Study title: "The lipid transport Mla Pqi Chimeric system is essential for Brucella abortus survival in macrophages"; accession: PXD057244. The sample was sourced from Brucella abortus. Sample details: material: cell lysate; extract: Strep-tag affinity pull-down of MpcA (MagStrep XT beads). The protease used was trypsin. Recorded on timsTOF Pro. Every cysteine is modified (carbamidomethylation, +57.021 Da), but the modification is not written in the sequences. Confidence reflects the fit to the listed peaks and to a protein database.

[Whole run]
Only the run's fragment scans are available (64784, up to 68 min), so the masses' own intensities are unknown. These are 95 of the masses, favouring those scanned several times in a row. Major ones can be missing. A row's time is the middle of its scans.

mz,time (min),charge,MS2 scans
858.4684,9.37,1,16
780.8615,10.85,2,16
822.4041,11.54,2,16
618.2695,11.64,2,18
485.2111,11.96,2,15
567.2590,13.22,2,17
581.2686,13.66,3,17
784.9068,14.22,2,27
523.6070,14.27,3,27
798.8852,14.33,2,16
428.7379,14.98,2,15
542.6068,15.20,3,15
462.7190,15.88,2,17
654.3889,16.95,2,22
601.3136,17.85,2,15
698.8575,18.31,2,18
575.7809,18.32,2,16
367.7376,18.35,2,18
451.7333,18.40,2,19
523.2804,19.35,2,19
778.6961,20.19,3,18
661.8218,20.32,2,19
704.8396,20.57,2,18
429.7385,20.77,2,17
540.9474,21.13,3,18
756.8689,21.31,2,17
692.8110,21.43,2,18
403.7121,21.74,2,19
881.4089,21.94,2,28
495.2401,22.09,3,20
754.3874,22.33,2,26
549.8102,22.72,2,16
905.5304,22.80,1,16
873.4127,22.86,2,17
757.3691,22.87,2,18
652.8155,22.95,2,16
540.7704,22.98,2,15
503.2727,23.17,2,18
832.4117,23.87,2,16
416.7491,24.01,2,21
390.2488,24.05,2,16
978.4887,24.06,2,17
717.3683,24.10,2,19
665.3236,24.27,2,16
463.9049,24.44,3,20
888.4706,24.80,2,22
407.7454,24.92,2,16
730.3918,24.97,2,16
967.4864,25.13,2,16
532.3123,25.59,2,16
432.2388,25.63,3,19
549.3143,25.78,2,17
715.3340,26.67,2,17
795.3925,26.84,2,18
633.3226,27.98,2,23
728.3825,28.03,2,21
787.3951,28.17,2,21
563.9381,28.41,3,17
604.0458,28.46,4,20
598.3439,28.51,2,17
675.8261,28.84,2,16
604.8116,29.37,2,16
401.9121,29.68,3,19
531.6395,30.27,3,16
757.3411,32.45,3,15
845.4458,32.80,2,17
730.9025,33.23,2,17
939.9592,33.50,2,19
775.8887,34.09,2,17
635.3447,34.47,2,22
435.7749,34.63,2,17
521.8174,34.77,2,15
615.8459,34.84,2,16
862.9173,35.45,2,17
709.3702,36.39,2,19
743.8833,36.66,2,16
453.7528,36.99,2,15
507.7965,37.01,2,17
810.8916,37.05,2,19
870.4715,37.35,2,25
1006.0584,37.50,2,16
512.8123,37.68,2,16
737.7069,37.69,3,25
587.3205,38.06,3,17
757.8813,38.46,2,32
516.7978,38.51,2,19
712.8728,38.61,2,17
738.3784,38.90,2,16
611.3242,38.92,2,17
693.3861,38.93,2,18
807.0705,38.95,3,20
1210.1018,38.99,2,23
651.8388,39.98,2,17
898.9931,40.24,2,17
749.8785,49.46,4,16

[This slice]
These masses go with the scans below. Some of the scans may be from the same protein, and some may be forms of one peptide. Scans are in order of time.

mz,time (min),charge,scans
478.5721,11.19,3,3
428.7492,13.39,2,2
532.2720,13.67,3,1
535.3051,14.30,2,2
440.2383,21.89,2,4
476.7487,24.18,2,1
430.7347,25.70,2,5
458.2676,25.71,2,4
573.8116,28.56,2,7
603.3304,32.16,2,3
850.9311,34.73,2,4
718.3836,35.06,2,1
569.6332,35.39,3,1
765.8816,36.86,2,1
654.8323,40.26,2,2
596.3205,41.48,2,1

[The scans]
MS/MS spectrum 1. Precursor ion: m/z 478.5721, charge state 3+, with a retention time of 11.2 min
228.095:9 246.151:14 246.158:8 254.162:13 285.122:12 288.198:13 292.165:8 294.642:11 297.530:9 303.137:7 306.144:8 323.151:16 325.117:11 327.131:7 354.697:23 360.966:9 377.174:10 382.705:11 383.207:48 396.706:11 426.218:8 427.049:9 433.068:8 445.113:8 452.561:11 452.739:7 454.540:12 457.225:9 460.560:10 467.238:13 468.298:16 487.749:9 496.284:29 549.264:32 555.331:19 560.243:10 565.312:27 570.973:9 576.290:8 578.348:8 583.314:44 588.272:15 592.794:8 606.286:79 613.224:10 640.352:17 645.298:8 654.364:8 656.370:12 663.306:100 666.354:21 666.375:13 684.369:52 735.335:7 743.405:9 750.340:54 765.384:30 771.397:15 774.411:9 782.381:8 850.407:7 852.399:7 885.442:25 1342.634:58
Annotated peaks: {"y2 +AR": 246.158, "y5 +TSD": 549.264, "y6 +G": 606.286, "y7 +G": 663.306, "y8 +S": 750.340, "b2 +RP": 254.162, "b3 +E": 383.207, "b4 +L": 496.284, "b5 +S": 583.314, "b5++": 292.165, "b6 +T": 684.369, "b7 +S": 771.397, "b9 +GG": 885.442, "y6-H2O": 588.272, "y6-H2O++": 294.642, "y7-H2O": 645.298, "y7-H2O++": 323.151, "b5-H2O": 565.312, "b6-H2O": 666.354, "a6": 656.370, "a7": 743.405}
Proposed peptide: RPELSTSGGTSDAR (0.99)
Protein: Succinyl-diaminopimelate desuccinylase (dapE, Q576T3)

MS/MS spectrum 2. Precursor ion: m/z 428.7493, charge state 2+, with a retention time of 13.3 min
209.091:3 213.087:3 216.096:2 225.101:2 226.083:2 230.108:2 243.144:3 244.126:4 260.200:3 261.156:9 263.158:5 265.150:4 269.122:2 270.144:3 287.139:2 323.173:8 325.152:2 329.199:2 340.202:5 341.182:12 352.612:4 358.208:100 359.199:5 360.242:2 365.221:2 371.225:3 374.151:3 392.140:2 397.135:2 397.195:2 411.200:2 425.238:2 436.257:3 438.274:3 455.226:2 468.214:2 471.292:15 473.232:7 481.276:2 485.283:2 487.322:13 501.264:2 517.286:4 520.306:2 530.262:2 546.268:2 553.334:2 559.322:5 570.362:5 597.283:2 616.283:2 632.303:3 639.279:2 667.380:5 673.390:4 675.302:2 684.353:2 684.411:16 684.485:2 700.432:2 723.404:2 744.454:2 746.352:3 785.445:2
Annotated peaks: {"y2 +NK": 261.156, "y3 +P": 358.208, "y4 +I": 471.292, "y5 +V": 570.362, "y6 +N": 684.411, "y7 +T": 785.445, "b3 +ATN": 287.139, "y2-H2O": 243.144, "y2-NH3": 244.126, "y3-NH3": 341.182, "y5-NH3": 553.334, "y6-NH3": 667.380, "b3-H2O": 269.122, "b5-H2O": 481.276}
Proposed peptide: ATNVIPNK (0.99)
Protein: Succinyl-diaminopimelate desuccinylase (dapE, Q576T3)

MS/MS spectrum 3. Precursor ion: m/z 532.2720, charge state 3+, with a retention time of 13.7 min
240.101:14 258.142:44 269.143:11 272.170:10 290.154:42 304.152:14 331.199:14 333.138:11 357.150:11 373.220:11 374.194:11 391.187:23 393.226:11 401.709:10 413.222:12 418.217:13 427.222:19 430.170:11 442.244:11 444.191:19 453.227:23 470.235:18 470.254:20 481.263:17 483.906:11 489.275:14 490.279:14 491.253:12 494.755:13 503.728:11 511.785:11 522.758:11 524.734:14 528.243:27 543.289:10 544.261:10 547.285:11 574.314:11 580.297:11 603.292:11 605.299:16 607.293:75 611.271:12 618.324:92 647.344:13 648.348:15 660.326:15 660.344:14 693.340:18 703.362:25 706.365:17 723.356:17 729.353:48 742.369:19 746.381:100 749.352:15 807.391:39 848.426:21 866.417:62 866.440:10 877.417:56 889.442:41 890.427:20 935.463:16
Annotated peaks: {"y3 +DEK": 391.187, "y4 +H": 528.243, "y6 +LT": 742.369, "y7 +F": 889.442, "y8++ +V": 494.755, "b4": 470.235, "b5 +H": 607.293, "b5++": 304.152, "b6 +V": 706.365, "b7++ +F": 427.222, "b11++": 660.326, "y2-H2O": 258.142, "y5-H2O": 611.271, "b7-H2O++": 418.217, "a4": 442.244}
Proposed peptide: ERPSHVFLTHDEK (0.98)
Protein: Succinyl-diaminopimelate desuccinylase (dapE, Q576T3)
Further peaks fit a co-eluting peptide: STMQELNSR, charge 2, m/z 533.25; its peaks: y4 489.275, y5 618.324, y6 746.381, y7 877.417

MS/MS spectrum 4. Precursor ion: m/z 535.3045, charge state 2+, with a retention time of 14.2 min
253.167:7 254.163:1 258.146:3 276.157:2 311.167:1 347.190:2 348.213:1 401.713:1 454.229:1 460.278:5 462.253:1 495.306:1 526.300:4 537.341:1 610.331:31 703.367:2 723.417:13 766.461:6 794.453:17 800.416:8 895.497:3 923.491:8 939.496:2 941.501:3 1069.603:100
Annotated peaks: {"y2 +EK": 276.157, "y3 +A": 347.190, "y4 +L": 460.278, "y7 +GAD": 703.367, "y8 +P": 800.416, "b5": 495.306, "b6 +D": 610.331, "b7 +L": 723.417, "b8 +A": 794.453, "b9 +E": 923.491, "b9++": 462.253, "y2-H2O": 258.146, "y9-NH3": 939.496, "b2-NH3": 253.167, "a8": 766.461, "a9": 895.497, "p-H2O++": 526.300, "p": 1069.603, "RP internal": 254.163, "PGADL internal": 454.229}
Proposed peptide: LRPGADLAEK (0.99)
Protein: Bifunctional protein GlmU (glmU, Q577Y2)

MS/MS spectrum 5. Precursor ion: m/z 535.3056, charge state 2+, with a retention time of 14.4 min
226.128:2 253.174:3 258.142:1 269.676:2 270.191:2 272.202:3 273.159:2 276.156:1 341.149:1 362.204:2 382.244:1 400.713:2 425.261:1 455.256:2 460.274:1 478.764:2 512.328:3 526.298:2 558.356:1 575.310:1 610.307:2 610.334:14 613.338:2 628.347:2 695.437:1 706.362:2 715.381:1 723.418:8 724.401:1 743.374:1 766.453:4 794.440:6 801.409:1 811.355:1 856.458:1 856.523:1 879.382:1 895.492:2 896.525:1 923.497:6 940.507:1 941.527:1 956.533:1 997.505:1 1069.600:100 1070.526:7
Same precursor as scan 4 and at about the same time. Recurring here: scan 4's b6, b7, b8, b9, y2 and y4.
Annotated peaks: {"y2 +EK": 276.156, "y4 +LA": 460.274, "y5 +D": 575.310, "y8++ +PGA": 400.713, "y9 +R": 956.533, "y9++": 478.764, "b2 +LR": 270.191, "b6": 610.334, "b7 +L": 723.418, "b7++": 362.204, "b8 +A": 794.440, "b9 +E": 923.497, "y2-H2O": 258.142, "p-H2O++": 526.298, "p": 1069.600, "PGAD internal": 341.149}
Proposed peptide: LRPGADLAEK (0.99)
Protein: Bifunctional protein GlmU (glmU, Q577Y2)

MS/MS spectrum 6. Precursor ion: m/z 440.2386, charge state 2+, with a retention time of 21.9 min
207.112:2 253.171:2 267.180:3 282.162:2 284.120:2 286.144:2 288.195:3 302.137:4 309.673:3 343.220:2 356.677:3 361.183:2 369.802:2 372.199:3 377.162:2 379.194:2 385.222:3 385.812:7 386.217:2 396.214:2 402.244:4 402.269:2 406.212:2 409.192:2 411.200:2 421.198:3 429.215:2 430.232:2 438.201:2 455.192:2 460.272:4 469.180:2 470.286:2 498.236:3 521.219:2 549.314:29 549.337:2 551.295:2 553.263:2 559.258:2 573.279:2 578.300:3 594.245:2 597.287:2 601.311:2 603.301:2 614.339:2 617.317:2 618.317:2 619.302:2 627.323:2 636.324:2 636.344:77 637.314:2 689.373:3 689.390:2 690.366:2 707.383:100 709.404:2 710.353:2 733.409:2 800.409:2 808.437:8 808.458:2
Annotated peaks: {"y3 +NIR": 402.244, "y4 +F": 549.314, "y5 +S": 636.344, "y6 +A": 707.383, "y7 +T": 808.437, "y3-NH3": 385.222, "y5-H2O++": 309.673, "y6-H2O": 689.373}
Proposed peptide: ATASFNIR (0.99)
Protein: Succinyl-diaminopimelate desuccinylase (dapE, Q576T3)

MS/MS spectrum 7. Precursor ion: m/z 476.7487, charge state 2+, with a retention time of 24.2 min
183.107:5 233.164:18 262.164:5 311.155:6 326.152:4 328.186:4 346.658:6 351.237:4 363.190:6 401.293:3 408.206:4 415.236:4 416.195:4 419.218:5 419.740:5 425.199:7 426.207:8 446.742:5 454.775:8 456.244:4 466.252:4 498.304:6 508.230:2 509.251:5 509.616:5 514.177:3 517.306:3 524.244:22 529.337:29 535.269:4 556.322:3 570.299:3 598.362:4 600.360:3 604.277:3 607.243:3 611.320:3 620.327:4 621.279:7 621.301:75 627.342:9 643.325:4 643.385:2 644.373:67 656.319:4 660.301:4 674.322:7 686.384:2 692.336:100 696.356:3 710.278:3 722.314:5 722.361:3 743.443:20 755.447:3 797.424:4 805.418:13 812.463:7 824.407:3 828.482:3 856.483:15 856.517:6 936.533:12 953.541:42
Annotated peaks: {"y4": 524.244, "y5 +P": 621.301, "y5++": 311.155, "y6 +A": 692.336, "y7 +I": 805.418, "y5-NH3": 604.277, "y6-H2O": 674.322, "a2": 233.164}
Proposed peptide: FIAPYEGR (0.99)
Protein: Phosphoribosylglycinamide formyltransferase (purN, Q57E31)

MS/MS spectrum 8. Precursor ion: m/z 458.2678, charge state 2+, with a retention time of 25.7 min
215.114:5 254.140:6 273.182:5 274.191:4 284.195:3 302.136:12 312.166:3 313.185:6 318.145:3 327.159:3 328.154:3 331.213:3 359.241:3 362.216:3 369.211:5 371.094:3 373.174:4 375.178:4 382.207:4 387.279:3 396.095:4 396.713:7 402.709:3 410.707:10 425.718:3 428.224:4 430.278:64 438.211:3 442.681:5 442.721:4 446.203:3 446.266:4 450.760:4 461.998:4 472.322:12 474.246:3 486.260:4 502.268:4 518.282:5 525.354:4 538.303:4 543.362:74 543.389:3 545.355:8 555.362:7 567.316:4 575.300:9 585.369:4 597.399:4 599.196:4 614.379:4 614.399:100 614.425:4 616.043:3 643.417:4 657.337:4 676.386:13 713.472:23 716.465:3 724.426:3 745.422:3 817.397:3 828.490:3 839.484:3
Annotated peaks: {"y3 +VGR": 331.213, "y4 +V": 430.278, "y5 +L": 543.362, "y6 +A": 614.399, "y7 +V": 713.472, "y8 +D": 828.490, "b3 +SDV": 302.136, "b4 +A": 373.174, "b5 +L": 486.260, "y2-NH3": 215.114, "b6-H2O": 567.316}
Proposed peptide: SDVALVVGR (0.99)
Protein: Bifunctional protein GlmU (glmU, Q577Y2)

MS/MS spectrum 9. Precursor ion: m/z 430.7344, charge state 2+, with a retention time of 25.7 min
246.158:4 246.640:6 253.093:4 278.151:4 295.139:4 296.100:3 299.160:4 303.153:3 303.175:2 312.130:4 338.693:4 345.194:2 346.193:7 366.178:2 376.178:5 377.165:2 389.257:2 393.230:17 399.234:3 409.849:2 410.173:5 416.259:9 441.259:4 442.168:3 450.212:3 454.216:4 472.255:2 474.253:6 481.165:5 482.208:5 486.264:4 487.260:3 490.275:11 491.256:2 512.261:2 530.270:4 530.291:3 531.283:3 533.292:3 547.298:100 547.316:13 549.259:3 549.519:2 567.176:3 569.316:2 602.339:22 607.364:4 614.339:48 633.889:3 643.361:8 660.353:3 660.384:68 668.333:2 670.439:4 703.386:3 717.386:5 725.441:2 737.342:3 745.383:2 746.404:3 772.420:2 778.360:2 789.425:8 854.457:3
Annotated peaks: {"y2 +AR": 246.158, "y3 +F": 393.230, "y4 +P": 490.275, "y5 +G": 547.298, "y6 +I": 660.384, "y7 +E": 789.425, "y5-NH3": 530.270, "y6-NH3": 643.361, "b7-H2O": 668.333}
Proposed peptide: AEIGPFAR (0.99)
Protein: Bifunctional protein GlmU (glmU, Q577Y2)

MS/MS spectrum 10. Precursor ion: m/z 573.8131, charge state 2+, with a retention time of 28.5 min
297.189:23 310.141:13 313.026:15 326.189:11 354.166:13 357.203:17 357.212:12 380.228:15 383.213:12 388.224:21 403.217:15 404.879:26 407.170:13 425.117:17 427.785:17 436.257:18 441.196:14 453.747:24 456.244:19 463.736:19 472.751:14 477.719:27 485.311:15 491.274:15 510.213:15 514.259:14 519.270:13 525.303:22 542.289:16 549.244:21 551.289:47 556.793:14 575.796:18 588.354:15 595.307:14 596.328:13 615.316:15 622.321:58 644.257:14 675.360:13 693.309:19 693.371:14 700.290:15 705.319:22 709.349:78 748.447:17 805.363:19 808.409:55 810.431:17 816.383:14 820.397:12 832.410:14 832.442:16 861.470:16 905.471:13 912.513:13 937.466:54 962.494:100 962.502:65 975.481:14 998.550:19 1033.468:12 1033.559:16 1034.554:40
Annotated peaks: {"y4": 551.289, "y5 +A": 622.321, "y6 +S": 709.349, "y7 +V": 808.409, "y8 +P": 905.471, "y9 +G": 962.494, "b6": 525.303, "y9-H2O++": 472.751}
Proposed peptide: IAGPVSAFEQK (0.99)
Protein: Bifunctional protein GlmU (glmU, Q577Y2)

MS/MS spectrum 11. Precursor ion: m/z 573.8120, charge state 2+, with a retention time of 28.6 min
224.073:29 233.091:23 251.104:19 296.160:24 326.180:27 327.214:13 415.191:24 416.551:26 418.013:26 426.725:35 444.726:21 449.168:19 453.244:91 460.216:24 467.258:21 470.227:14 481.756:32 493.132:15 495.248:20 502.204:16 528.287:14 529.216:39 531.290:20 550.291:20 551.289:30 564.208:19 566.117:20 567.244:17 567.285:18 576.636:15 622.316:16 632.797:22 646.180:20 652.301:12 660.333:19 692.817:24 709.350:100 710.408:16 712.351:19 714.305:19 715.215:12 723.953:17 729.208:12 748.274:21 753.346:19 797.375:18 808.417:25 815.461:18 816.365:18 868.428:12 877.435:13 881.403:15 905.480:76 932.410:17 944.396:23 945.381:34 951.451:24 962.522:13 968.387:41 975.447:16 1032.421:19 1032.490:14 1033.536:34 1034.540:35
Same precursor as scan 10 and at about the same time. Recurring here: scan 10's y4, y5, y6, y7 and y8.
Annotated peaks: {"y4": 551.289, "y5 +A": 622.316, "y6 +S": 709.350, "y7 +V": 808.417, "y8 +P": 905.480, "y8++": 453.244, "y9++ +G": 481.756, "y10 +A": 1033.536, "y8-NH3++": 444.726, "y10 iso1": 1034.540}
Proposed peptide: IAGPVSAFEQK (0.99)
Protein: Bifunctional protein GlmU (glmU, Q577Y2)

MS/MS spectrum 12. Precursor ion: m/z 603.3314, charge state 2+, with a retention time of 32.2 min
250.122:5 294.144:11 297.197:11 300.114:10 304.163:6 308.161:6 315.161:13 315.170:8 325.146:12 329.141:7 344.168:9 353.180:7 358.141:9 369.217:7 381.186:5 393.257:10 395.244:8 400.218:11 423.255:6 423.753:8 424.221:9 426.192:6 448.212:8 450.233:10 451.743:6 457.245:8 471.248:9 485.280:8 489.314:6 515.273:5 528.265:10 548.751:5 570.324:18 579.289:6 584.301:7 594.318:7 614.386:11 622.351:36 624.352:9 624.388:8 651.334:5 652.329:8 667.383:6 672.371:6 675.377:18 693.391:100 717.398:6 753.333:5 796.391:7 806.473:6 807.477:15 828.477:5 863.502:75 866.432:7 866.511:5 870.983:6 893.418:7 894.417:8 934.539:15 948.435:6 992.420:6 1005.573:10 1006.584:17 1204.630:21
Annotated peaks: {"y3 +VFK": 393.257, "y5 +TQ": 622.351, "y6 +A": 693.391, "y7 +I": 806.473, "y8 +G": 863.502, "y9 +A": 934.539, "y10 +A": 1005.573, "b7": 584.301, "y6-H2O": 675.377, "y8-H2O++": 423.255, "b4-H2O": 325.146, "b9-NH3": 796.391, "p-H2O++": 594.318, "ATQV internal": 400.218}
Proposed peptide: AEAAGIATQVFK (0.99)
Protein: Phosphoribosylglycinamide formyltransferase (purN, Q57E31)

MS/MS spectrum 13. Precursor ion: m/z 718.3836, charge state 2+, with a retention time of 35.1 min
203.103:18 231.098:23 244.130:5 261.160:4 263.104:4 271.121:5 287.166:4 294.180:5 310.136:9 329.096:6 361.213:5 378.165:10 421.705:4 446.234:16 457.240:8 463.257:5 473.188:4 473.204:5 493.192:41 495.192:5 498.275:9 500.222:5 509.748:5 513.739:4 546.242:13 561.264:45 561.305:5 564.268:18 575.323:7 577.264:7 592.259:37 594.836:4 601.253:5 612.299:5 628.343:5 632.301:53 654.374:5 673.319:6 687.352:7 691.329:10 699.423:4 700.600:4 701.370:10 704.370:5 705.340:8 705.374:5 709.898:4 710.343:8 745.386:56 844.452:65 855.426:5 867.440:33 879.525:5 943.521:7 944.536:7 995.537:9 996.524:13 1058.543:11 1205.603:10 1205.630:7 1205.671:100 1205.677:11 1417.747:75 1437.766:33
Annotated peaks: {"y4": 575.323, "y5 +E": 704.370, "y6 +Y": 867.440, "y7 +K": 995.537, "y7++": 498.275, "y9 +PI": 1205.671, "b2 +ET": 231.098, "y5-NH3": 687.352, "y9-NH3++": 594.836, "b3-H2O": 310.136, "b9-NH3": 1058.543, "a2": 203.103}
Proposed peptide: ETPIKYELTWR (0.99)
Protein: Succinyl-diaminopimelate desuccinylase (dapE, Q576T3)
Further peaks fit a co-eluting peptide: TEFDVVLADGGANK, charge 2, m/z 718.35; its peaks: b3 378.165, y5 446.234, b4 493.192, y6 561.264, b5 592.259, y7 632.301, b6 691.329, y8 745.386, y9 844.452, y10 943.521

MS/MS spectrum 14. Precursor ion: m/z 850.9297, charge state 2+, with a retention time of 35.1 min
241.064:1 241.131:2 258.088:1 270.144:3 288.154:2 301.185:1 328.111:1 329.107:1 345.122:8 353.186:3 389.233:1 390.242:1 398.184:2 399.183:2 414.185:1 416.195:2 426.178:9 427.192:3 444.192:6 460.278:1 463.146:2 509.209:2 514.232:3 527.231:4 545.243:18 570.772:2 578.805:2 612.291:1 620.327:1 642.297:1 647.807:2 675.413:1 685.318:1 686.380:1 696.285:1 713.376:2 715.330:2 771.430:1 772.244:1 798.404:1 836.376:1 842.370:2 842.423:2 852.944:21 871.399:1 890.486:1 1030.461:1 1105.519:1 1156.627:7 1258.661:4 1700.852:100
Annotated peaks: {"y3 +LEK": 389.233, "y4 +A": 460.278, "y12": 1156.627, "y12++": 578.805, "b2 +CP": 258.088, "b3 +S": 345.122, "b4 +V": 444.192, "b5 +T": 545.243, "b6 +P": 642.297, "b8 +AE": 842.370, "y13-H2O++": 620.327, "y15-H2O++": 713.376, "b4-H2O": 426.178, "b5-H2O": 527.231, "a4": 416.195, "p-NH3++": 842.423, "p": 1700.852, "TPA internal": 270.144, "SVT internal": 288.154}
Proposed peptide: CPSVTPAEGGALTALEK (0.99)
Protein: Succinyl-diaminopimelate desuccinylase (dapE, Q576T3)

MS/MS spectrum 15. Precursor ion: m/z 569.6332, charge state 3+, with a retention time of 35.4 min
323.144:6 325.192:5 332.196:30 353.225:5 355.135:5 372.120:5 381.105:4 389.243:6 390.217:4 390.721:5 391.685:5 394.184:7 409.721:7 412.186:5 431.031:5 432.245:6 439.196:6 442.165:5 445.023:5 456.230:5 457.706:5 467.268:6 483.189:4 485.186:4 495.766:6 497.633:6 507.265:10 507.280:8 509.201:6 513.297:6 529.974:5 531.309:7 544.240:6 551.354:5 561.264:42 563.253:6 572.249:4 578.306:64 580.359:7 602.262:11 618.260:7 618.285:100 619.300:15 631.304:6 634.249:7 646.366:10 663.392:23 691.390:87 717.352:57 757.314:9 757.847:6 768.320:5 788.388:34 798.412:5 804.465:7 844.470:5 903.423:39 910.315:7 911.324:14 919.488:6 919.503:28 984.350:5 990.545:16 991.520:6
Annotated peaks: {"y3 +NAK": 332.196, "y5 +ND": 561.264, "y6 +G": 618.285, "y7 +V": 717.352, "y8 +A": 788.388, "y9 +D": 903.423, "b3 +GQH": 323.144, "b4 +A": 394.184, "b5 +L": 507.265, "b6 +A": 578.306, "b7 +L": 691.390, "b8 +L": 804.465, "b9 +D": 919.503, "b10 +A": 990.545, "b10++": 495.766, "y5-NH3": 544.240, "a7": 663.392}
Proposed peptide: GQHALALLDAVGNDNAK (0.99)
Protein: Bifunctional protein GlmU (glmU, Q577Y2)

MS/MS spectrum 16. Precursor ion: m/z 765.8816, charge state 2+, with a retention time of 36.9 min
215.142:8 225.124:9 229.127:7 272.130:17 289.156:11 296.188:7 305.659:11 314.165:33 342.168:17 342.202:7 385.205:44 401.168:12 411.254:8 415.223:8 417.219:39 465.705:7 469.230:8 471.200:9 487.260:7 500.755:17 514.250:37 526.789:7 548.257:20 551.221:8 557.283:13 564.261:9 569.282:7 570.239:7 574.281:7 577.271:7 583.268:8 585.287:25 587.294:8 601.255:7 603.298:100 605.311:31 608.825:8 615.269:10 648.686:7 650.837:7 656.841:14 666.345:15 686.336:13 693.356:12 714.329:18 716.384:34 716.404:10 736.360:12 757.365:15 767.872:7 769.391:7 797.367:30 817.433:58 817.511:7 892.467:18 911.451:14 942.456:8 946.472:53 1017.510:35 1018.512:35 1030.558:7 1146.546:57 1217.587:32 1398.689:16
Annotated peaks: {"y3 +QNR": 417.219, "y4 +W": 603.298, "y5 +I": 716.384, "y6 +T": 817.433, "y7 +E": 946.472, "y8 +A": 1017.510, "y9 +E": 1146.546, "y10 +A": 1217.587, "b4": 385.205, "b5 +E": 514.250, "b6 +A": 585.287, "b7 +E": 714.329, "y11-H2O++": 656.841, "b8-H2O": 797.367, "a7": 686.336, "p-NH3++": 757.365, "AEAE internal": 401.168, "y8 iso1": 1018.512}
Proposed peptide: AELAEAETIWQNR (0.99)
Protein: Bifunctional protein GlmU (glmU, Q577Y2)

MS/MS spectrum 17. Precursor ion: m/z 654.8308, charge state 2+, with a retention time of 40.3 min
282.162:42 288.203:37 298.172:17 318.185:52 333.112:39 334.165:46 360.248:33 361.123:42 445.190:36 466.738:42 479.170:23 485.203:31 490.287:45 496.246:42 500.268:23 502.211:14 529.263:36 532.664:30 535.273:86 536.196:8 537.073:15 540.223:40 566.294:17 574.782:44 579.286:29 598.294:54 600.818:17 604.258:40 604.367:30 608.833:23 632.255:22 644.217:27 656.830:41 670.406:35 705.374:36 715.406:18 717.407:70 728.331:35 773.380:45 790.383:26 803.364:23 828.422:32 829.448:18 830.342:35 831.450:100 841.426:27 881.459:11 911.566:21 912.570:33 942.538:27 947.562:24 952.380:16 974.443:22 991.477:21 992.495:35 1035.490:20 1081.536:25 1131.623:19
Annotated peaks: {"y2 +LR": 288.203, "y4 +MA": 490.287, "y7 +GGL": 717.407, "y8 +N": 831.450, "y9 +C": 991.477, "y9++": 496.246, "y11++ +GF": 598.294, "b3 +IGF": 318.185, "y9-NH3": 974.443, "b6-NH3": 632.255, "GFCN internal": 479.170}
Proposed peptide: IGFCNGGLMALR (0.99)
Protein: Bifunctional protein GlmU (glmU, Q577Y2)

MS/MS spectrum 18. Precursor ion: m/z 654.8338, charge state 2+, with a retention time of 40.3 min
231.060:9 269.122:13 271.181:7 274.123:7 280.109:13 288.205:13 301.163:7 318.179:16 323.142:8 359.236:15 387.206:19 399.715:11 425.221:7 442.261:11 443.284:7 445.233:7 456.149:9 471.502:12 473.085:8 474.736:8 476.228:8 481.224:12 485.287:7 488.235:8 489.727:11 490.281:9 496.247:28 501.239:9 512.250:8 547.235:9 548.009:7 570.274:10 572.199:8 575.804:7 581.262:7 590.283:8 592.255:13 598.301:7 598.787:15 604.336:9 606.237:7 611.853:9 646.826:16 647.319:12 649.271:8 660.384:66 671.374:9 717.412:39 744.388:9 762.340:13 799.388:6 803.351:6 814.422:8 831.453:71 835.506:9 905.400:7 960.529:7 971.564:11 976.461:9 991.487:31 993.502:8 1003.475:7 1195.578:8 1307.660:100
Same precursor as scan 17 and at about the same time. Recurring here: that scan's b3, y2, y4, y7, y8, y9 and y9++.
Annotated peaks: {"y2 +LR": 288.205, "y3 +A": 359.236, "y4 +M": 490.281, "y6 +GL": 660.384, "y7 +G": 717.412, "y8 +N": 831.453, "y9 +C": 991.487, "y9++": 496.247, "y11 +GF": 1195.578, "b3 +IGF": 318.179, "b5 +CN": 592.255, "b6 +G": 649.271, "y2-NH3": 271.181, "y8-NH3": 814.422}
Proposed peptide: IGFCNGGLMALR (0.99)
Protein: Bifunctional protein GlmU (glmU, Q577Y2)

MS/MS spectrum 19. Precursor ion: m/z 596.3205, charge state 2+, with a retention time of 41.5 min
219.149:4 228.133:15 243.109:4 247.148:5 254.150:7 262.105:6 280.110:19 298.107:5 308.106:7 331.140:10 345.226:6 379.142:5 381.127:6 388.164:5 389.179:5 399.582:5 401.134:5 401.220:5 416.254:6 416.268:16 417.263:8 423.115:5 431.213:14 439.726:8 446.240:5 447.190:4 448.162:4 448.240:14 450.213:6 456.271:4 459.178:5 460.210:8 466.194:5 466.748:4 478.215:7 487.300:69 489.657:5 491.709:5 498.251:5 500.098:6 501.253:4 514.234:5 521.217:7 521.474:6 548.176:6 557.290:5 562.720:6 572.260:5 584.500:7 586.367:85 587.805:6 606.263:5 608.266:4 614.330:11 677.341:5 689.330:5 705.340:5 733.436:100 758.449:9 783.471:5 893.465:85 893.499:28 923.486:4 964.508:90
Annotated peaks: {"y3 +VAR": 345.226, "y4 +A": 416.268, "y5 +A": 487.300, "y6 +V": 586.367, "y7 +F": 733.436, "y8 +C": 893.465, "y9 +A": 964.508, "b3 +GGI": 228.133, "b6 +ACF": 606.263, "b7 +V": 705.340, "a7": 677.341, "p-NH3++": 587.805, "CF-CO internal": 280.110, "CF internal": 308.106, "ACF internal": 379.142, "ACFV internal": 478.215}
Proposed peptide: GGIACFVAAVAR (0.99)
Protein: Succinyl-diaminopimelate desuccinylase (dapE, Q576T3)

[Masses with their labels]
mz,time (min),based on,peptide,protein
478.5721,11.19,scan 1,RPELSTSGGTSDAR,dapE
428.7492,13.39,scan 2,ATNVIPNK,dapE
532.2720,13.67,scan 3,ERPSHVFLTHDEK,dapE
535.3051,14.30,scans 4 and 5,LRPGADLAEK,glmU
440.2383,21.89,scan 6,ATASFNIR,dapE
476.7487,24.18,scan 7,FIAPYEGR,purN
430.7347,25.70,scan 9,AEIGPFAR,glmU
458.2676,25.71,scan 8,SDVALVVGR,glmU
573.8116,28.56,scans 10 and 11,IAGPVSAFEQK,glmU
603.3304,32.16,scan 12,AEAAGIATQVFK,purN
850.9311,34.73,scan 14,CPSVTPAEGGALTALEK,dapE
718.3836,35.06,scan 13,ETPIKYELTWR,dapE
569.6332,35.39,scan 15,GQHALALLDAVGNDNAK,glmU
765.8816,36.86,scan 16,AELAEAETIWQNR,glmU
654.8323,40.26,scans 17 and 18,IGFCNGGLMALR,glmU
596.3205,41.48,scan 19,GGIACFVAAVAR,dapE

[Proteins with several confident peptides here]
- Scans 1, 2, 3, 6, 13, 14 and 19: 7 peptides of Succinyl-diaminopimelate desuccinylase (dapE, Q576T3). These scans cover residues 17-33, 110-121, 250-265, 297-320 and 336-349 of its 395 residues.
- Scans 4, 5, 8, 9, 10, 11, 15, 16, 17 and 18: 7 peptides of Bifunctional protein GlmU (glmU, Q577Y2). These scans cover residues 49-57, 69-79, 169-197, 233-245 and 310-327 of its 454 residues.
- Scans 7 and 12: 2 peptides of Phosphoribosylglycinamide formyltransferase (purN, Q57E31). These scans cover residues 33-44 and 83-90 of its 189 residues.